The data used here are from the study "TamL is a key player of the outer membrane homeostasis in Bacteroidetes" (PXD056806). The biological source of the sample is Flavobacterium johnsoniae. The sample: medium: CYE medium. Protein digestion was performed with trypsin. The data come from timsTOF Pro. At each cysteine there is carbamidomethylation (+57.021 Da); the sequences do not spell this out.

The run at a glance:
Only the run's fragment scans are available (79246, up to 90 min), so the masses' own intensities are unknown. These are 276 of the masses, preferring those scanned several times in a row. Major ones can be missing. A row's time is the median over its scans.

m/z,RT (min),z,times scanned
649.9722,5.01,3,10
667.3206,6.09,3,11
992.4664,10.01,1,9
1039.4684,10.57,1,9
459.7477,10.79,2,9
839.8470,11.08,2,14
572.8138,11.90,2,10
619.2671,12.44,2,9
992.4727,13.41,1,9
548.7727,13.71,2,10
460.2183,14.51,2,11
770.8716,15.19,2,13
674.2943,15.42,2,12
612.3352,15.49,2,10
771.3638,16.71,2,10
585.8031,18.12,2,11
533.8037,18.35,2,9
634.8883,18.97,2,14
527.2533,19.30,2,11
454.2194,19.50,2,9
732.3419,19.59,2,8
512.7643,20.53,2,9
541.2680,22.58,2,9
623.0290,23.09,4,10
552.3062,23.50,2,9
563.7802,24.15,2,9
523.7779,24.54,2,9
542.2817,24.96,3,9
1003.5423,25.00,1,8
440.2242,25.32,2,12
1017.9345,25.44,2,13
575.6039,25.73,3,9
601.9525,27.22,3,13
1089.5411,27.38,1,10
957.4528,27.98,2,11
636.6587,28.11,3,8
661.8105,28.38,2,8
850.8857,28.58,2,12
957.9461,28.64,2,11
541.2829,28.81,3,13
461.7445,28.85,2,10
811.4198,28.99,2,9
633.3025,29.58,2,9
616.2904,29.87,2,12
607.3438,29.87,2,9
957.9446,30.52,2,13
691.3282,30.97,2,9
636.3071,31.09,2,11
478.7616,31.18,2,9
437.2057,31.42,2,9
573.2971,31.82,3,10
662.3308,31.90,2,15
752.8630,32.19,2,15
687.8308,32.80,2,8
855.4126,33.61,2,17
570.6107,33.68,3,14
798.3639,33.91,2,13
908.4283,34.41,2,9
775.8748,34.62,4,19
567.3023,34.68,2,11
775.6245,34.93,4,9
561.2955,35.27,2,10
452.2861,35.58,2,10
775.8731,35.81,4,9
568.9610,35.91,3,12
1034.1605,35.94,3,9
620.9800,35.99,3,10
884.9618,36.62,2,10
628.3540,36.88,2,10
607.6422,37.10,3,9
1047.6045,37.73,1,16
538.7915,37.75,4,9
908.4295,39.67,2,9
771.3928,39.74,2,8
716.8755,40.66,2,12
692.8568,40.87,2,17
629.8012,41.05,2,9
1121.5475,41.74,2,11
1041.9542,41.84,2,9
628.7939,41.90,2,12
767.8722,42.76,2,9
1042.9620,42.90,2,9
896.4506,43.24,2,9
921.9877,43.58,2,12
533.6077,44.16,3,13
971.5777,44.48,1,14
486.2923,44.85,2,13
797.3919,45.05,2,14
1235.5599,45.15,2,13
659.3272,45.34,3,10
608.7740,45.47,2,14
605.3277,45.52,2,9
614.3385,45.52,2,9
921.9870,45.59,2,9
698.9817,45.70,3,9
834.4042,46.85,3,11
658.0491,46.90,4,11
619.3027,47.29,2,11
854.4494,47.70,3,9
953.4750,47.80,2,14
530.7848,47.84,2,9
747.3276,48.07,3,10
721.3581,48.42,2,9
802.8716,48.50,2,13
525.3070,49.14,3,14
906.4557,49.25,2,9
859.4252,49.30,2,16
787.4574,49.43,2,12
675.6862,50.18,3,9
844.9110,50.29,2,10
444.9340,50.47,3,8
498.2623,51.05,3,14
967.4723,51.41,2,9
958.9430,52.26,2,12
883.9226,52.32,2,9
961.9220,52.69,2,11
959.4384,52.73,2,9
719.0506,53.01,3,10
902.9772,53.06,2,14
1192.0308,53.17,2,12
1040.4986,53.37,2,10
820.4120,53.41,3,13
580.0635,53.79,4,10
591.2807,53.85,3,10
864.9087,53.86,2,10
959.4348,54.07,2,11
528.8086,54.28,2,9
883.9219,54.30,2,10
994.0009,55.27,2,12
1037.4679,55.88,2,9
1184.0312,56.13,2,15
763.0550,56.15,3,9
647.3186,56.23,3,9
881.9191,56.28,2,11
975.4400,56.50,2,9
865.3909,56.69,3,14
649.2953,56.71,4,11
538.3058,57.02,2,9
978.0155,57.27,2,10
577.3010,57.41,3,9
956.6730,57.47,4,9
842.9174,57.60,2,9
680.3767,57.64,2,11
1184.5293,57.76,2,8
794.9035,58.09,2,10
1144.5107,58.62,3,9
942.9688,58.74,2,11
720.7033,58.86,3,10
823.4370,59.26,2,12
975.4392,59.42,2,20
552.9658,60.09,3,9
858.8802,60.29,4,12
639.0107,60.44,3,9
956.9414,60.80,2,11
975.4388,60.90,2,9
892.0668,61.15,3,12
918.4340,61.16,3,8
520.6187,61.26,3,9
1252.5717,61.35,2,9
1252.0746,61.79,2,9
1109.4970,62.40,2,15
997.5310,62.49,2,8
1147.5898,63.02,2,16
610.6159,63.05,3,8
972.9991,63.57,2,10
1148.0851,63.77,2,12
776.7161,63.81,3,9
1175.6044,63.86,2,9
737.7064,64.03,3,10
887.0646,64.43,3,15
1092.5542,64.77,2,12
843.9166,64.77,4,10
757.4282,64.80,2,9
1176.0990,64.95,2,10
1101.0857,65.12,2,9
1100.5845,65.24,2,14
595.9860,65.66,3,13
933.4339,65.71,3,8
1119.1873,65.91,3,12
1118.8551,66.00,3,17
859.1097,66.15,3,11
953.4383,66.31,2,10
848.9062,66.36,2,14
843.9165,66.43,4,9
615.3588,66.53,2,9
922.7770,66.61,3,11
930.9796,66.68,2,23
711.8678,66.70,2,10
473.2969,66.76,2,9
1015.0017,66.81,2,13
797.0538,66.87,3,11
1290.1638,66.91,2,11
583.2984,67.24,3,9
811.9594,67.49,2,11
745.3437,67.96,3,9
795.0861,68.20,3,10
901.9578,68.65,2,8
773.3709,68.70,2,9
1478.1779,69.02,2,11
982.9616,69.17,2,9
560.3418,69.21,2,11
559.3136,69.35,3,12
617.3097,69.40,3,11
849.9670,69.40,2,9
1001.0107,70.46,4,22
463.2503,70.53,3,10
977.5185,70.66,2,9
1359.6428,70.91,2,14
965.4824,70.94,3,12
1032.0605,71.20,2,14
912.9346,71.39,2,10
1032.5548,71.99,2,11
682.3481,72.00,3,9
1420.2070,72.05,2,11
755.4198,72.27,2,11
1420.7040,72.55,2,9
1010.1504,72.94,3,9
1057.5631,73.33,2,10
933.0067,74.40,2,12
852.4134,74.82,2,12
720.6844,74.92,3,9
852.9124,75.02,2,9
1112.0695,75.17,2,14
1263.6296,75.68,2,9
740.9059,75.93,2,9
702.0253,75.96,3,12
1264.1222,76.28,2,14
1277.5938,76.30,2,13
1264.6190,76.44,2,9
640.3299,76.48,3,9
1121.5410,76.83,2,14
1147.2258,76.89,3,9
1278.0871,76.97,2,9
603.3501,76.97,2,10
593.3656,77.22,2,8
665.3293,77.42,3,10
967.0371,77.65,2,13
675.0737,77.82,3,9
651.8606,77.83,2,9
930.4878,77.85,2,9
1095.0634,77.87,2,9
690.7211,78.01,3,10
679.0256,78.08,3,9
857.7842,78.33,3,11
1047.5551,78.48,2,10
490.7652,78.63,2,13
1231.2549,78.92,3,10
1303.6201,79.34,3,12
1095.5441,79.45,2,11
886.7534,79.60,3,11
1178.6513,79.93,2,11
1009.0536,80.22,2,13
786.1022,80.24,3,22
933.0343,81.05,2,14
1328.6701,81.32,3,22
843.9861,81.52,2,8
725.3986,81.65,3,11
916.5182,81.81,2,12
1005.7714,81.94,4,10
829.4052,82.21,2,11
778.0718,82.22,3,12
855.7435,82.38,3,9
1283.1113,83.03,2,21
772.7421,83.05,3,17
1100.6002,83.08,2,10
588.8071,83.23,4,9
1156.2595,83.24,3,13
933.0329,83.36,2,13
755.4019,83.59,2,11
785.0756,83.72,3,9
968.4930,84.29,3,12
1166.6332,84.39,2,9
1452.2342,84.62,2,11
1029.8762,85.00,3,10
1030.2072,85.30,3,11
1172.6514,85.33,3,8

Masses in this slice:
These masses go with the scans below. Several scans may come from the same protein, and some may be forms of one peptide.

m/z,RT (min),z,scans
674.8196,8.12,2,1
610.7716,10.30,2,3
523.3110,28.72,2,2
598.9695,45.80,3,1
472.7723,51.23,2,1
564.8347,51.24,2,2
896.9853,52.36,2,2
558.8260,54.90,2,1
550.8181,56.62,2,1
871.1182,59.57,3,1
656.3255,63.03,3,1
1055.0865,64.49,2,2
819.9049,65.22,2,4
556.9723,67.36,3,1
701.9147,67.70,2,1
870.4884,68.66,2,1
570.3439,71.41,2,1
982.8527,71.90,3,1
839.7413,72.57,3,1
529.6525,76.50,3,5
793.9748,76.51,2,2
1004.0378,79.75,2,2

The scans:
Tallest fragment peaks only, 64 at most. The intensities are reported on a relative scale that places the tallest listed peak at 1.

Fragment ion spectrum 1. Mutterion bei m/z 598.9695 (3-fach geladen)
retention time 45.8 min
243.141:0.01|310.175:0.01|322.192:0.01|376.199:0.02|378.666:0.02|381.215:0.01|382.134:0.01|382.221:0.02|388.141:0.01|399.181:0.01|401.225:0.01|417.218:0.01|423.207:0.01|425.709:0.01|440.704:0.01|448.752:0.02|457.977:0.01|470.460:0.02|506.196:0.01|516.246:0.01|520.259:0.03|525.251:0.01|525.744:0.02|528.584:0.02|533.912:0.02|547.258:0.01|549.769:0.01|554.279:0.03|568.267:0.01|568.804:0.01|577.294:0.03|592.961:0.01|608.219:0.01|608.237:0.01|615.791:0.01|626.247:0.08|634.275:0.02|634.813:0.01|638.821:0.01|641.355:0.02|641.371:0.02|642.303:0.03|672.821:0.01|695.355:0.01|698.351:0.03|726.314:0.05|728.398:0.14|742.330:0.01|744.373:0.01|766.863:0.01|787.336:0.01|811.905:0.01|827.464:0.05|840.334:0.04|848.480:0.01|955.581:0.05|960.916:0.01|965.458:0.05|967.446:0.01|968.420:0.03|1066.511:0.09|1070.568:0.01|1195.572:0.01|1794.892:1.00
Fragment assignments:
1794.89 → p
728.40 → y6
626.25 → b5
827.46 → y7
840.33 → b7
968.42 → b8
642.30 → b11-H2O++
525.74 → b9-NH3++
641.37 → y5
592.96 → p-H2O+++
525.25 → b9-H2O++
381.22 → y3
1070.57 → y9
608.24 → b5-H2O
310.18 → y2
Leading candidate: HEEETVDKVSFIAYK, 99%
Protein: Membrane protein insertase YidC (yidC, A5FHA5)

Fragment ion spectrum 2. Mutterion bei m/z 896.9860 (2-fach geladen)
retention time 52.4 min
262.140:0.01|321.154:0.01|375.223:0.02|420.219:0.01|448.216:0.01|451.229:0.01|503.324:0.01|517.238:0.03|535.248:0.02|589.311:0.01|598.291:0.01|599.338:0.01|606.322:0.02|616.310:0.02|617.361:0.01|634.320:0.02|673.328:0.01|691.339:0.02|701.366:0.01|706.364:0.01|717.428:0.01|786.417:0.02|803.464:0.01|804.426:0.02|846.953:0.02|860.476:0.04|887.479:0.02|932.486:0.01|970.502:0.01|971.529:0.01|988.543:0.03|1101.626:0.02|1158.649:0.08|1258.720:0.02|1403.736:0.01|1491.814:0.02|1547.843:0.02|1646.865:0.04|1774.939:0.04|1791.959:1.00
Fragment assignments:
1791.96 → p
1491.81 → y12
846.95 → y14++
691.34 → b6
887.48 → p-H2O++
1101.63 → y9
262.14 → y2
599.34 → y10-H2O++
673.33 → b6-H2O
503.32 → y4
Leading candidate: VNSIYNEDIQILKDK selected as M+1, 65%
Protein: UDP-N-acetylglucosamine 2-epimerase (non-hydrolyzing) (SAMN05444388_103328, A0A1M5L4X2), if the peptide is right

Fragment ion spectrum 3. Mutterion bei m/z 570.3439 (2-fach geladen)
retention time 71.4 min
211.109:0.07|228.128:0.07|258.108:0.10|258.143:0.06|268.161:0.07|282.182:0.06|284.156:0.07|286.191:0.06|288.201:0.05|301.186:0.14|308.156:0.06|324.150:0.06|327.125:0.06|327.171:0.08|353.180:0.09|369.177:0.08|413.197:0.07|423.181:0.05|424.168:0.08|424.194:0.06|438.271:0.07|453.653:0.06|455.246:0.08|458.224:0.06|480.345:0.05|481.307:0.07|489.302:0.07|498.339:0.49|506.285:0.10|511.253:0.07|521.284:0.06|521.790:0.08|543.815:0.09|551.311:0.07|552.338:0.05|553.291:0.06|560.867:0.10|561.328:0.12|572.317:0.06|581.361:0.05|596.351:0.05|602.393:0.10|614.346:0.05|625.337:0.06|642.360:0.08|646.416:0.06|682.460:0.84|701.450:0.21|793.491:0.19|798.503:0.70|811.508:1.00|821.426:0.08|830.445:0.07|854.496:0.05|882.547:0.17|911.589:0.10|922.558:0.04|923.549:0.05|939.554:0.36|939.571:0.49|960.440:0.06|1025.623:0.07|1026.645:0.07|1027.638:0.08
Fragment assignments:
811.51 → y7
682.46 → y6
498.34 → y4
939.55 → y9
793.49 → y7-H2O
882.55 → y8
561.33 → p-H2O++
258.11 → GAE internal
481.31 → y4-NH3
282.18 → LAP internal
458.22 → b5
553.29 → b6-H2O
258.14 → b3
288.20 → y2
Leading candidate: SLGAELAPLIR, 99%
Protein: Short-chain dehydrogenase/reductase SDR (Fjoh_3742, A5FDG5)

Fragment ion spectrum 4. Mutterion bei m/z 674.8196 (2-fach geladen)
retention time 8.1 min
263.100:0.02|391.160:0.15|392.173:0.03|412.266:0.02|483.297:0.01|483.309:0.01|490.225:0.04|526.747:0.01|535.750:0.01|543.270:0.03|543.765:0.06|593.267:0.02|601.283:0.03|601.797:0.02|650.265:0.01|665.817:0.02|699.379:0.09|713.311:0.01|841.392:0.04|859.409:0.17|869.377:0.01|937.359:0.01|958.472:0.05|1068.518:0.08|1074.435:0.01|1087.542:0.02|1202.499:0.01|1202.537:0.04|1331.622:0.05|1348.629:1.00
Fragment assignments:
1348.63 → p
859.41 → y7
391.16 → b3
699.38 → y6
1068.52 → y9-H2O
543.77 → y9++
958.47 → y8
1202.54 → b10
490.23 → b4
841.39 → y7-H2O
601.28 → y10++
263.10 → b2
665.82 → p-H2O++
412.27 → y3
483.31 → y4
650.27 → b5
937.36 → b8
1074.44 → b9
Leading candidate: FDQVCSEAHKK, 99%
Protein: L-proline dehydrogenase (SAMN05444388_11539, A0A1M6TKJ6)

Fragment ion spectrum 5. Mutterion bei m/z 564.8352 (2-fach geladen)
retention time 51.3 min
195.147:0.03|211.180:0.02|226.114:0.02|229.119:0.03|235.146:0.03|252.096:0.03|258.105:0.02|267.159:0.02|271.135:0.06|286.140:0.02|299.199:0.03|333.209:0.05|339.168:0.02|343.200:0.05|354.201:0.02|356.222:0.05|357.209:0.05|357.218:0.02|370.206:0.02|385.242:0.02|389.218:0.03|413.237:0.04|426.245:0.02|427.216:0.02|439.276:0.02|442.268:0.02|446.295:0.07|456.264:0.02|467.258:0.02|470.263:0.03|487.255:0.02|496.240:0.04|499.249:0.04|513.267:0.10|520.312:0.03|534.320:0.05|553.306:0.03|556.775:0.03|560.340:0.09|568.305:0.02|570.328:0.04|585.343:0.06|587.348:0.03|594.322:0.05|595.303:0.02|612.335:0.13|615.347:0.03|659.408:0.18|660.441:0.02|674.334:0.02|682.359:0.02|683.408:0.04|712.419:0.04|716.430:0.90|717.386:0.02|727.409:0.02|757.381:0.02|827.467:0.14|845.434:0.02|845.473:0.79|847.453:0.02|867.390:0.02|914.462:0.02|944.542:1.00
Fragment assignments:
944.54 → y9
716.43 → y7
845.47 → y8
659.41 → y6
827.47 → y8-H2O
560.34 → y5
446.30 → y4
413.24 → b4
470.26 → b5
229.12 → VE internal
520.31 → y10-H2O++
442.27 → a5
286.14 → VEG internal
385.24 → a4
Leading candidate: AIVEGVNLVSK, 99%
Protein: Large ribosomal subunit protein uL24 (rplX, A5FMY9)

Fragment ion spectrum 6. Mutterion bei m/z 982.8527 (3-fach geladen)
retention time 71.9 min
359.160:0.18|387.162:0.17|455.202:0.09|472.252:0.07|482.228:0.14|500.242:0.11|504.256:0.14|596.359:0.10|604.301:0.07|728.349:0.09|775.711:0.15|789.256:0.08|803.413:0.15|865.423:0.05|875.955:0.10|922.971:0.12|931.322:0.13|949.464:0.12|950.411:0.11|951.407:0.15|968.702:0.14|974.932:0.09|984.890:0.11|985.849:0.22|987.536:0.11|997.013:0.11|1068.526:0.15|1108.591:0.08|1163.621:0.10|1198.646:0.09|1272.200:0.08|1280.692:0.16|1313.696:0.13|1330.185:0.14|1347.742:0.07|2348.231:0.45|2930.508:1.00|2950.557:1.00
Fragment assignments:
2348.23 → y20
387.16 → b4
1280.69 → y22++
482.23 → b5-H2O
1313.70 → y11
987.54 → b18++
500.24 → b5
997.01 → y17++
1163.62 → b21-NH3++
728.35 → b7
1272.20 → b23++
604.30 → y5
472.25 → a5
Leading candidate: NSGQLVELIKDNNAHLNIQLQTVDNR, 90%
Protein: Membrane protein insertase YidC (yidC, A5FHA5)

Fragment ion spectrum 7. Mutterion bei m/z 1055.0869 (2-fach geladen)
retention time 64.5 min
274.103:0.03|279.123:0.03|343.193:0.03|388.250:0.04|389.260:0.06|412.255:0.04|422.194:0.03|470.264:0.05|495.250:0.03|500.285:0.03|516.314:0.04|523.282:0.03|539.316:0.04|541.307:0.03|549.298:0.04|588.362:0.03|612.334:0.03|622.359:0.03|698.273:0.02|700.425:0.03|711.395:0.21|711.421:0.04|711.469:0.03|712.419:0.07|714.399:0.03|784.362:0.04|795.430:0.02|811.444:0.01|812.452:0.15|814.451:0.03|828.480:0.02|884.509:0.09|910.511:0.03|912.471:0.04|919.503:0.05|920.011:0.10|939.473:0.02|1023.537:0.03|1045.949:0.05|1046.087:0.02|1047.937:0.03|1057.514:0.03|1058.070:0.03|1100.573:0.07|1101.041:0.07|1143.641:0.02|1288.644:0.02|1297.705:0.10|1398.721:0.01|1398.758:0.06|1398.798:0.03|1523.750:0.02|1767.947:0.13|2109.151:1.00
Fragment assignments:
2109.15 → p
711.40 → b8
812.45 → b9
1297.71 → y12
920.01 → y18++ 13C
1398.76 → y13
919.50 → y18++
388.25 → y3
516.31 → y4
412.26 → VQLA internal
910.51 → y18-H2O++
274.10 → GDT internal
700.43 → y6
523.28 → b6-H2O
343.19 → b4
541.31 → b6
612.33 → b7
828.48 → y7
1143.64 → y10
1046.09 → p-H2O++
Leading candidate: TAVAPTAVTPGDTVQLAQLQK, 99%
Protein: Membrane protein insertase YidC (yidC, A5FHA5)

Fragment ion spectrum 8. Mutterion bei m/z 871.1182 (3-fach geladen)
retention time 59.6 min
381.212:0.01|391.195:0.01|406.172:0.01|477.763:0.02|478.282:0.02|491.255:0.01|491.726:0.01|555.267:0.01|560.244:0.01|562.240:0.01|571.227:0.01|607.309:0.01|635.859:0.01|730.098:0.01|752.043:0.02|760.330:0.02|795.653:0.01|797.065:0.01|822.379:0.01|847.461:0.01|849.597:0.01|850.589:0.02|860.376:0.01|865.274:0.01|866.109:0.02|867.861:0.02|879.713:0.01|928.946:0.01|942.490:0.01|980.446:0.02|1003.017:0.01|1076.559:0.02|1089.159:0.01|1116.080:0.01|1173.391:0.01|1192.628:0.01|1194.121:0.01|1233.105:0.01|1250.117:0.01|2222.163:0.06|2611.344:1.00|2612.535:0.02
Fragment assignments:
2611.34 → p
478.28 → y8++
477.76 → b9++
635.86 → y11++
391.20 → b3
381.21 → y3
1192.63 → y21++
1233.11 → b22++
942.49 → b17++
1116.08 → b20++
Leading candidate: INYAGLGKHEEETVDKVSFIAYK, 90%
Protein: Membrane protein insertase YidC (yidC, A5FHA5)

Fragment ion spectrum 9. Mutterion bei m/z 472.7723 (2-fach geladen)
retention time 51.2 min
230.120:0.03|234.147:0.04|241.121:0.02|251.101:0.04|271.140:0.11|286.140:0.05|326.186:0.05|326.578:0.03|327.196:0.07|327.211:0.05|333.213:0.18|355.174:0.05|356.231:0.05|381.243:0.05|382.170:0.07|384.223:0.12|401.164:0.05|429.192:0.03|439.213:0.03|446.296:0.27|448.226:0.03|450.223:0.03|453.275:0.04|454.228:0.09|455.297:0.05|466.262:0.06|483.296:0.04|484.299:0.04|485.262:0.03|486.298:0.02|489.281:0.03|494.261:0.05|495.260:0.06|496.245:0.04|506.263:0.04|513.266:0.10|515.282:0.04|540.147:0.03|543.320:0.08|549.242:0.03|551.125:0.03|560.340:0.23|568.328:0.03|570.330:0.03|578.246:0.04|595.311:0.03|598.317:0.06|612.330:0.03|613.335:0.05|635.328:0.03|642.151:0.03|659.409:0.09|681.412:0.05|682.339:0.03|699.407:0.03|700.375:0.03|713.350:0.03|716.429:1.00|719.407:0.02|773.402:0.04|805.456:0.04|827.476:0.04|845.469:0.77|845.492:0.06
Compared with scan 5, the neutral mass is about 184.13 Da lighter. Shared peaks include that scan's y4, y5, y6, y7 and y8. Shifted by that mass: scan 5's b5 to 286.14 (b3 here).
Fragment assignments:
716.43 → y7
845.47 → y8
446.30 → y4
560.34 → y5
333.21 → y3
384.22 → GVNL internal
271.14 → GVN internal
659.41 → y6
286.14 → b3
234.15 → y2
595.31 → b6-NH3
699.41 → y7-NH3
612.33 → b6
Leading candidate: VEGVNLVSK, 99%
Protein: Large ribosomal subunit protein uL24 (rplX, A5FMY9)

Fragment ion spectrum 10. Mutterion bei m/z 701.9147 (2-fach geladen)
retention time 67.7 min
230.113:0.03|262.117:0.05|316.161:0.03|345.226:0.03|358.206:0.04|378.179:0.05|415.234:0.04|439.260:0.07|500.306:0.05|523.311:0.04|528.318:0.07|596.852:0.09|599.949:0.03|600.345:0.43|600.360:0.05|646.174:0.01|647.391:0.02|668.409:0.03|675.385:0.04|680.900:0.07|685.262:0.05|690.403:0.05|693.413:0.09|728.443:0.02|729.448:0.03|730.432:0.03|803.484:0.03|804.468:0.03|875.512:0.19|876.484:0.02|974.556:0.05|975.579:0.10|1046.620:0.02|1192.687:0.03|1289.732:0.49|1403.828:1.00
Fragment assignments:
1289.73 → y12
600.35 → y6
875.51 → y8
596.85 → y11++
693.41 → p-NH3++
528.32 → b5
415.23 → PFAV internal
358.21 → b3
675.39 → b6
523.31 → y10++
345.23 → y3
803.48 → b7
1192.69 → y11
647.39 → a6
728.44 → y7
Leading candidate: IPFAVFKPTGLGR, 99%
Protein: L-proline dehydrogenase (SAMN05444388_11539, A0A1M6TKJ6)

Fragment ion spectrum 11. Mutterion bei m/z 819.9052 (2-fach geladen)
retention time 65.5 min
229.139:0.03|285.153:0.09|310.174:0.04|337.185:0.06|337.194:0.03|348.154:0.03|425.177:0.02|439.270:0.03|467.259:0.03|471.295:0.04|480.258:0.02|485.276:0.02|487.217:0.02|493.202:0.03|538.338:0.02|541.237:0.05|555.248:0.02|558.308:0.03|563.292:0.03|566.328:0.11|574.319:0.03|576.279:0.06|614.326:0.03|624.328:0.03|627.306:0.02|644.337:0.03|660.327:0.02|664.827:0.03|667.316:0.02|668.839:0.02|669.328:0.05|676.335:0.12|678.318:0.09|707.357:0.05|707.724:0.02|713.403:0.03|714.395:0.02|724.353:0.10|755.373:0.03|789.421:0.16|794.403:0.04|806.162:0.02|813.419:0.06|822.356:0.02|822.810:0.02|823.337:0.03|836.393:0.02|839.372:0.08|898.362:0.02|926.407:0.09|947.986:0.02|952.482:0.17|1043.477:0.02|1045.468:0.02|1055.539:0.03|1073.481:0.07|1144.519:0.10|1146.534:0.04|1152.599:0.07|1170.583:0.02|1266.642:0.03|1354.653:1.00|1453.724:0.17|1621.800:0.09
Fragment assignments:
1354.65 → y12
1453.72 → y13
566.33 → b6
1144.52 → y10
724.35 → y6
285.15 → b3
926.41 → y8
839.37 → y7
1073.48 → y9
669.33 → y12-NH3++
310.17 → y2
713.40 → b7
538.34 → a6
822.36 → y7-NH3
Leading candidate: ANVPLAFSN(+0.98)GEIDYK, 98%
Protein: Membrane protein insertase YidC (yidC, A5FHA5)

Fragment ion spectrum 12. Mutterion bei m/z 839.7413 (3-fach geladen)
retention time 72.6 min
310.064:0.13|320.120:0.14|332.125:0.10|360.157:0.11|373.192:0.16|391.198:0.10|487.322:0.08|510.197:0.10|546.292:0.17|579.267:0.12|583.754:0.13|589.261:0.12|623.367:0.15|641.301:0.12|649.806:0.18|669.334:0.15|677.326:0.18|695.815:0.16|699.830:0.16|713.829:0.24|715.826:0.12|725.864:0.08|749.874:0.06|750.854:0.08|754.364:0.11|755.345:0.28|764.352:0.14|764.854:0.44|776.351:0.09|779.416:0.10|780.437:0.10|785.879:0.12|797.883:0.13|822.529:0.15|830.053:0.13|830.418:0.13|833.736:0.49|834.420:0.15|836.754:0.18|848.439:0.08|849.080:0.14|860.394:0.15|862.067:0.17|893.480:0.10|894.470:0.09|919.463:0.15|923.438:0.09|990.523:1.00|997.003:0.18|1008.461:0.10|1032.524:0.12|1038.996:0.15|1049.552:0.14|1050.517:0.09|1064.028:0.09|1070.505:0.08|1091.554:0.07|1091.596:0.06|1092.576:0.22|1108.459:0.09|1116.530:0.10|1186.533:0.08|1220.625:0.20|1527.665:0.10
Fragment assignments:
990.52 → y8
833.74 → p-H2O+++
755.35 → b14-H2O++
713.83 → b13++
1220.63 → y10
546.29 → y9++
764.35 → b14++
320.12 → b3
583.75 → b11-H2O++
779.42 → y6
893.48 → y7
487.32 → y4
1091.55 → y9
Leading candidate: FDGVPHESISDLETPNYENILK, 90%
Protein: starch synthase (SAMN05444388_10816, A0A1M5R6K8)

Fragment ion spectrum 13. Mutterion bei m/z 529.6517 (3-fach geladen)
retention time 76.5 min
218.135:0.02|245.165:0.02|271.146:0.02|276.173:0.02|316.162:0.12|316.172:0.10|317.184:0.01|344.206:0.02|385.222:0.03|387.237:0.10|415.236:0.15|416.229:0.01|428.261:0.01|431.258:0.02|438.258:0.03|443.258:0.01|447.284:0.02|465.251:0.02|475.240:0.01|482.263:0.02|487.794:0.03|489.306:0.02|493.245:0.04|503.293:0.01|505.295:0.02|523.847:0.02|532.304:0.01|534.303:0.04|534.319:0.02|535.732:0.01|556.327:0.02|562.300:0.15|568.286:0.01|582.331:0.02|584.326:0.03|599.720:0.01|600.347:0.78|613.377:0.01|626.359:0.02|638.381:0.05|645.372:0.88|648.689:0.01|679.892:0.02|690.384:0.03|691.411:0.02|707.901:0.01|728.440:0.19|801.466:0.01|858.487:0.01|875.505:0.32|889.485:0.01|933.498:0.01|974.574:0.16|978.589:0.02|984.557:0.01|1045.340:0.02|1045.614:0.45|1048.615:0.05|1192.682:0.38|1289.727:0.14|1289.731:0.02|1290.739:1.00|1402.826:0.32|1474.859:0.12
Compared with scan 10, this peptide measures about 184.12 Da heavier. Recurring here: scan 10's y6, y7, y8, y11 and y12.
Fragment assignments:
645.37 → y12++
600.35 → y6
1045.61 → y10
1192.68 → y11
1402.83 → y13
875.51 → y8
728.44 → y7
974.57 → y9
415.24 → PFAV internal
562.30 → PFAVF internal
385.22 → y4-NH3
487.79 → y9++
438.26 → y8++
1289.73 → y12
582.33 → y6-H2O
534.32 → b10-NH3++
465.25 → FAVF internal
613.38 → b6
503.29 → y5
858.49 → y8-NH3
Leading candidate: LAIPFAVFKPTGLGR, 99%
Protein: L-proline dehydrogenase (SAMN05444388_11539, A0A1M6TKJ6)

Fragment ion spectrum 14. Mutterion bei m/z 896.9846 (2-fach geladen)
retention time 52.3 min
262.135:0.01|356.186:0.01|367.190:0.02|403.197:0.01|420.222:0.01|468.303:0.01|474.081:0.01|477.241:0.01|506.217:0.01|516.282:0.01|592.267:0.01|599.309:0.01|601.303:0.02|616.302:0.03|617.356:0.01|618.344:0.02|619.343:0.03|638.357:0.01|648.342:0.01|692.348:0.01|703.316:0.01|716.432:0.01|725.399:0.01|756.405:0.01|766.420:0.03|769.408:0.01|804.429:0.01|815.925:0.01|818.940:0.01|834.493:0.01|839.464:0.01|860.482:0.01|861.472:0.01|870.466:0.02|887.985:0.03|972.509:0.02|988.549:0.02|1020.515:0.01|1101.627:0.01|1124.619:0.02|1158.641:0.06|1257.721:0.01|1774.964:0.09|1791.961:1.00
Fragment assignments:
262.14 → y2
1101.63 → y9
Leading candidate: VNSIYNEDIQILKDK selected as M+1, 50%
Protein: UDP-N-acetylglucosamine 2-epimerase (non-hydrolyzing) (SAMN05444388_103328, A0A1M5L4X2), if the peptide is right

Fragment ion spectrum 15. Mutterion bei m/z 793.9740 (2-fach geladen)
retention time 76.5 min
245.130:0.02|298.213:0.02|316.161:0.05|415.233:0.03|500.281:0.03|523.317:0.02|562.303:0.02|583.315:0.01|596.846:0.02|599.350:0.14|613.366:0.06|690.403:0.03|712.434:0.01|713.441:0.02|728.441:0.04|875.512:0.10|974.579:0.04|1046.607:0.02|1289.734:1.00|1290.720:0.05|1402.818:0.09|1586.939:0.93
The same neutral mass as scan 13, in a different charge state and at about the same time. The peaks in common include that scan's b6, y7, y8, y9, y12 and y13.
Fragment assignments:
1289.73 → y12
1586.94 → p
875.51 → y8
1402.82 → y13
613.37 → b6
728.44 → y7
974.58 → y9
415.23 → PFAV internal
562.30 → PFAVF internal
245.13 → PF internal
298.21 → b3
596.85 → y11++
523.32 → y10++
583.32 → y6-NH3
712.43 → b7
Leading candidate: LAIPFAVFKPTGLGR, 99%
Protein: L-proline dehydrogenase (SAMN05444388_11539, A0A1M6TKJ6)

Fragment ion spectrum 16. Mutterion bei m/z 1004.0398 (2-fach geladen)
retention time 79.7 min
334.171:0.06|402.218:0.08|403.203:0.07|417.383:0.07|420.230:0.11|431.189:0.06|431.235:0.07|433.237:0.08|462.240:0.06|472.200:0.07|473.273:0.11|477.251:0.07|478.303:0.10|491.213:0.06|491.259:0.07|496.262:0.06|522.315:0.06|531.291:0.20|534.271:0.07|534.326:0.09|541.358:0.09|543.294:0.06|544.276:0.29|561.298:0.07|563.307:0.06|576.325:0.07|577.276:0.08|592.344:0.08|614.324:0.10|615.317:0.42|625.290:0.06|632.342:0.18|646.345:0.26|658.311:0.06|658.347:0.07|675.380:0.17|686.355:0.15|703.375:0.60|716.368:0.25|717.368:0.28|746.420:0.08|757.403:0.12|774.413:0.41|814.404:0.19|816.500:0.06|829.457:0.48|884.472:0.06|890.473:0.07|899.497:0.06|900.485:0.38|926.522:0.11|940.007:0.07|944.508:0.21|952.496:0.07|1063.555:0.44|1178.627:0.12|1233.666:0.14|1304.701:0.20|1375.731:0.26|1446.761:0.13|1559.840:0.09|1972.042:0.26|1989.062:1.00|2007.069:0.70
Fragment assignments:
2007.07 → p
703.38 → b7
829.46 → y7
1063.56 → y9
615.32 → b6-NH3
774.41 → b8
900.49 → y8
544.28 → b5-NH3
1375.73 → y13
716.37 → y6
944.51 → b10
531.29 → y4
1304.70 → y12
814.40 → b9-NH3
632.34 → b6
675.38 → a7
686.36 → b7-NH3
1233.67 → y11
1446.76 → y14
1178.63 → b12
926.52 → b10-H2O
614.32 → b6-H2O
1559.84 → y15
746.42 → a8
890.47 → y17++
940.01 → y18++
561.30 → b5
431.19 → b4-NH3
543.29 → b5-H2O
Leading candidate: QVGYLAAAGLYALANNIER, 99%
Protein: L-threonine aldolase (SAMN05444388_105299, A0A1M7BE39)

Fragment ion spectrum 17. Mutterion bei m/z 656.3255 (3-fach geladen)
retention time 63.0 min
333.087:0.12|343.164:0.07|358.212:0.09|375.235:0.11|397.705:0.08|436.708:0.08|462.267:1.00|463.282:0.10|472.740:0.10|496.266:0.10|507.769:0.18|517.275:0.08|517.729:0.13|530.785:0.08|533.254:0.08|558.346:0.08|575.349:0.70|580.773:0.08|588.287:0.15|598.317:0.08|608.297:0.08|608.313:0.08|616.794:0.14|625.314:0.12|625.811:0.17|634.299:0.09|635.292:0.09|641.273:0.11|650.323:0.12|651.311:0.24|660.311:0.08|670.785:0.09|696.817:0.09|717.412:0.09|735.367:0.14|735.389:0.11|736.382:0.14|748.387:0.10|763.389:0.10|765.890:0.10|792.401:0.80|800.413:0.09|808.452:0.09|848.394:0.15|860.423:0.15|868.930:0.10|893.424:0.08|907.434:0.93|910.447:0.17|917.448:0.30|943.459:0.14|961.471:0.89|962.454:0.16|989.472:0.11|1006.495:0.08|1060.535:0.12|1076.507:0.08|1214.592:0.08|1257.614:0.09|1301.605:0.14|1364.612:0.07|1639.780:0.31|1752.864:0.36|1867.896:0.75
Fragment assignments:
462.27 → y4
907.43 → y8
961.47 → b8
792.40 → y7
1867.90 → y16
575.35 → y5
1752.86 → y15
1639.78 → y14
860.42 → b7
588.29 → b10++
616.79 → b11++
943.46 → b8-H2O
333.09 → DGC internal
650.32 → p-H2O+++
1060.54 → b9
989.47 → y9-NH3
375.24 → y3
358.21 → y3-NH3
696.82 → b12++
1006.50 → y9
Leading candidate: VDINRFDTVDGCISSLR, 99%
Protein: tRNA (guanosine(18)-2'-O)-methyltransferase (trmH, A0A1M6WMH3)

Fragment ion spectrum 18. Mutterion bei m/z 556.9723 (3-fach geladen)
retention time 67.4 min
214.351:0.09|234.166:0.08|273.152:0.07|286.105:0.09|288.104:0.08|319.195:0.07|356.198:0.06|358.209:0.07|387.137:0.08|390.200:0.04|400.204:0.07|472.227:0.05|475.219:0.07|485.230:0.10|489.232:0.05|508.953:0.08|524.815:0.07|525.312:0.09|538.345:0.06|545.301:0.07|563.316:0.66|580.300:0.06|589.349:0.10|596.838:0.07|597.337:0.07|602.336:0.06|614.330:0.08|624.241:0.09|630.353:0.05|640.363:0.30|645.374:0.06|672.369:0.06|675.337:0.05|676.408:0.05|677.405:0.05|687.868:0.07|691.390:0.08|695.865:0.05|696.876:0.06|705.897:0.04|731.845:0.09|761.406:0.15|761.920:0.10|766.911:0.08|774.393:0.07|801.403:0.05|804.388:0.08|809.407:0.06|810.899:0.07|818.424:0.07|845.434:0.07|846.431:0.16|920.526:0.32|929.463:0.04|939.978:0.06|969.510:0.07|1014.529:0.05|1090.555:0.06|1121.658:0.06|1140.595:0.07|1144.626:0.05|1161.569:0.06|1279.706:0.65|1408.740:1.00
Fragment assignments:
1408.74 → y13
563.32 → y5
1279.71 → y12
920.53 → y8
640.36 → y12++
846.43 → b8
761.41 → y14++
525.31 → y9++ 13C
358.21 → PFL internal
596.84 → y11++
597.34 → y11++ 13C
524.82 → y9++
273.15 → y5-H2O++
319.20 → y3
545.30 → y5-H2O
695.87 → y13-H2O++
676.41 → y6
390.20 → b3
Leading candidate: FIESSGKPFLPFATK, 99%
Protein: starch synthase (SAMN05444388_10816, A0A1M5R6K8)

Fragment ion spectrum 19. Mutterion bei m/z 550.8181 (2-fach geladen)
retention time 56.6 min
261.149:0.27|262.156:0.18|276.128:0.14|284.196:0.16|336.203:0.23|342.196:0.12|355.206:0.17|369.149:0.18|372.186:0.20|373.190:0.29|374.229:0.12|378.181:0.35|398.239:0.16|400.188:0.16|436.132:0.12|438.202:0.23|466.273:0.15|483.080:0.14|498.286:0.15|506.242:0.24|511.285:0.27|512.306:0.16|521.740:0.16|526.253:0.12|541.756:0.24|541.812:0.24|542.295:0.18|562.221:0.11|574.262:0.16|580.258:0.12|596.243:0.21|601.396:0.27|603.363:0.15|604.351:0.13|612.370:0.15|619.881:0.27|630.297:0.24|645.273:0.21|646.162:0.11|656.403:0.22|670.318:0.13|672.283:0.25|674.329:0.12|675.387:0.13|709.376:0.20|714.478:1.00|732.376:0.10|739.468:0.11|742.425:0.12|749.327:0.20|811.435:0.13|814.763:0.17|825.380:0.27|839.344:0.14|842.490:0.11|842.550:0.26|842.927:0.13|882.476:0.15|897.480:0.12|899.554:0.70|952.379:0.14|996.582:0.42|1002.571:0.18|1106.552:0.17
Fragment assignments:
714.48 → y6
899.55 → y8
601.40 → y5
842.55 → y7
541.81 → p-H2O++
369.15 → b4-H2O
398.24 → GQLV internal
Leading candidate: NSGQLVELIK, 90%
Protein: Membrane protein insertase YidC (yidC, A5FHA5)

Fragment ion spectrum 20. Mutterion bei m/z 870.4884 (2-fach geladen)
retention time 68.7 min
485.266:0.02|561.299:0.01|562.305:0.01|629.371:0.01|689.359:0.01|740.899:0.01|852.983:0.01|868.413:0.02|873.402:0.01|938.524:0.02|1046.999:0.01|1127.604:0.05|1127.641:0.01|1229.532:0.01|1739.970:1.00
Fragment assignments:
1739.97 → p
1127.60 → y9
485.27 → b5
938.52 → b9
561.30 → y4
689.36 → y5
740.90 → b13++
Leading candidate: VLNSAKPLDLQWDLK, 90%
Protein: Membrane protein insertase YidC (yidC, A5FHA5)

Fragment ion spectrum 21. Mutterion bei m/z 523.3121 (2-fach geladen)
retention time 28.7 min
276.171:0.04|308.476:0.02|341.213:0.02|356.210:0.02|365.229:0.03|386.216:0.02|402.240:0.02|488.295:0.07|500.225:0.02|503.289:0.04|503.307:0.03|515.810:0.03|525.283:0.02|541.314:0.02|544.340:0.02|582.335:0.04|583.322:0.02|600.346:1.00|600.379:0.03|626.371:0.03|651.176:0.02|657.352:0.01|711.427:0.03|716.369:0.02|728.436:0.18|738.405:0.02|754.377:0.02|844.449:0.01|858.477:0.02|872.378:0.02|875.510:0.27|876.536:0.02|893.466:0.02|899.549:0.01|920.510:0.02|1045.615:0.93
Relative to scan 10, this peptide measures about 357.21 Da lighter. The peaks in common include that scan's y6, y7 and y8.
Fragment assignments:
600.35 → y6
1045.62 → p
875.51 → y8
728.44 → y7
503.29 → y5
276.17 → FK internal
582.34 → y6-H2O
626.37 → b6-H2O
711.43 → y7-NH3
402.24 → y4
583.32 → y6-NH3
858.48 → y8-NH3
356.21 → y7-NH3++
Leading candidate: AVFKPTGLGR, 99%
Protein: L-proline dehydrogenase (SAMN05444388_11539, A0A1M6TKJ6)

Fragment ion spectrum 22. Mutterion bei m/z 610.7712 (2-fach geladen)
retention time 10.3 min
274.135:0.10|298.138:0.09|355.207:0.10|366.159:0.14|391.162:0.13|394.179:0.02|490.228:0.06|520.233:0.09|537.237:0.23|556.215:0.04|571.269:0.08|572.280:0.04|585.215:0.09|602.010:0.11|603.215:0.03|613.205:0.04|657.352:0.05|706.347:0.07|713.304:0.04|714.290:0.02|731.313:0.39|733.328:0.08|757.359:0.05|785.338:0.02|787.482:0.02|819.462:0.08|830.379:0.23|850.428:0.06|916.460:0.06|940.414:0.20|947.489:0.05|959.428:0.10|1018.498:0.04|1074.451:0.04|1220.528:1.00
Against scan 4, this peptide measures about 128.10 Da lighter. The peaks in common include scan 4's b3 and b4. Moved by the same mass, divided by the ion's charge: that scan's y4 to 355.21 (y3 here), y7 to 731.31 (y6 here), y8 to 830.38 (y7 here), y10++ to 537.24 (y9++ here).
Fragment assignments:
1220.53 → p
731.31 → y6
830.38 → y7
537.24 → y9++
366.16 → y6++
391.16 → b3
355.21 → y3
490.23 → b4
713.30 → y6-H2O
714.29 → y6-NH3
Leading candidate: FDQVCSEAHK, 99%
Protein: L-proline dehydrogenase (SAMN05444388_11539, A0A1M6TKJ6)

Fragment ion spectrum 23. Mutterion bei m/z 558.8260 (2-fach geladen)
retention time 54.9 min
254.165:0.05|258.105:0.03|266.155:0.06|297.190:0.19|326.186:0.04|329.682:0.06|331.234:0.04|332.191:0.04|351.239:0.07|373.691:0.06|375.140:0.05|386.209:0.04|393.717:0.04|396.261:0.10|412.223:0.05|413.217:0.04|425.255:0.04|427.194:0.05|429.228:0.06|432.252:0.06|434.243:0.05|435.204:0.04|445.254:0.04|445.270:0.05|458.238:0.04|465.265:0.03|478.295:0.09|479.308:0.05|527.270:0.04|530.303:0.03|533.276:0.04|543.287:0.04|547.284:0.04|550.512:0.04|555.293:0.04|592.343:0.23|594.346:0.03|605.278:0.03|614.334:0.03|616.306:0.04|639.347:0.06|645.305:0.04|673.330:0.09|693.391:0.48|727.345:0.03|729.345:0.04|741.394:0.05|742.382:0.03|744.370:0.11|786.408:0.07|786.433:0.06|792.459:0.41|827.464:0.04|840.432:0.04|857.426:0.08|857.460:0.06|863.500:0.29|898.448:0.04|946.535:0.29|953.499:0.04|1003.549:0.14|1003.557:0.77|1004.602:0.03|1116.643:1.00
Fragment assignments:
1116.64 → p
1003.56 → y10
693.39 → y6
792.46 → y7
863.50 → y8
946.54 → y9
592.34 → y5
786.41 → b8
857.46 → b9
432.25 → y8++
639.35 → b7
840.43 → b9-NH3
331.23 → y3
953.50 → b10-NH3
Leading candidate: IGT(-18.01)AVTNFAIK, 90%
Protein: L-proline dehydrogenase (SAMN05444388_11539, A0A1M6TKJ6)

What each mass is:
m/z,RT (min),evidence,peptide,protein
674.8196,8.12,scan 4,FDQVCSEAHKK,L-proline dehydrogenase (A0A1M6TKJ6)
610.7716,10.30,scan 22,FDQVCSEAHK,L-proline dehydrogenase (A0A1M6TKJ6)
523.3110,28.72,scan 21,AVFKPTGLGR,L-proline dehydrogenase (A0A1M6TKJ6)
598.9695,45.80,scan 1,HEEETVDKVSFIAYK,yidC
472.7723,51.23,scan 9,VEGVNLVSK,rplX
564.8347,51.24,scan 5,AIVEGVNLVSK,rplX
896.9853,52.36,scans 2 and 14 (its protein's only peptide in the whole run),VNSIYNEDIQILKDK selected as M+1 (uncertain),"UDP-N-acetylglucosamine 2-epimerase (non-hydrolyzing) (A0A1M5L4X2), if the peptide is right (rests on one peptide)"
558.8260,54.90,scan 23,IGT(-18.01)AVTNFAIK,L-proline dehydrogenase (A0A1M6TKJ6)
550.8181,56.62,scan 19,NSGQLVELIK,yidC
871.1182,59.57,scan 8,INYAGLGKHEEETVDKVSFIAYK,yidC
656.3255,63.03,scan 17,VDINRFDTVDGCISSLR,trmH
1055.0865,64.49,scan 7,TAVAPTAVTPGDTVQLAQLQK,yidC
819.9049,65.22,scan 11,ANVPLAFSN(+0.98)GEIDYK,yidC
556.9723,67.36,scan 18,FIESSGKPFLPFATK,starch synthase (A0A1M5R6K8)
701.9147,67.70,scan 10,IPFAVFKPTGLGR,L-proline dehydrogenase (A0A1M6TKJ6)
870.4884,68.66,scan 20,VLNSAKPLDLQWDLK,yidC
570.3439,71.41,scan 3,SLGAELAPLIR,Short-chain dehydrogenase/reductase SDR (A5FDG5)
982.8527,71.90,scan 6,NSGQLVELIKDNNAHLNIQLQTVDNR,yidC
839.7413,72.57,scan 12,FDGVPHESISDLETPNYENILK,starch synthase (A0A1M5R6K8)
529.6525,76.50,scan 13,LAIPFAVFKPTGLGR,L-proline dehydrogenase (A0A1M6TKJ6)
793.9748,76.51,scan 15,LAIPFAVFKPTGLGR,L-proline dehydrogenase (A0A1M6TKJ6)
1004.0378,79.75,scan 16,QVGYLAAAGLYALANNIER,L-threonine aldolase (A0A1M7BE39)

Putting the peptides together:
- Scans 1, 6, 7, 8, 11, 19 and 20: 7 peptides of Membrane protein insertase YidC (yidC, A5FHA5). These scans cover residues 59-79, 130-155, 214-228, 254-276 and 316-330 of its 636 residues.
- Scans 4, 10, 13, 15, 21, 22 and 23: 6 peptides of L-proline dehydrogenase (SAMN05444388_11539, A0A1M6TKJ6). These scans cover residues 38-48, 121-135 and 163-173 of its 389 residues.
- Scans 5 and 9: 2 peptides of Large ribosomal subunit protein uL24 (rplX, A5FMY9). These scans cover residues 36-46 of its 104 residues.
- Scans 12 and 18: 2 peptides of starch synthase (SAMN05444388_10816, A0A1M5R6K8). These scans cover residues 194-215 and 238-252 of its 268 residues.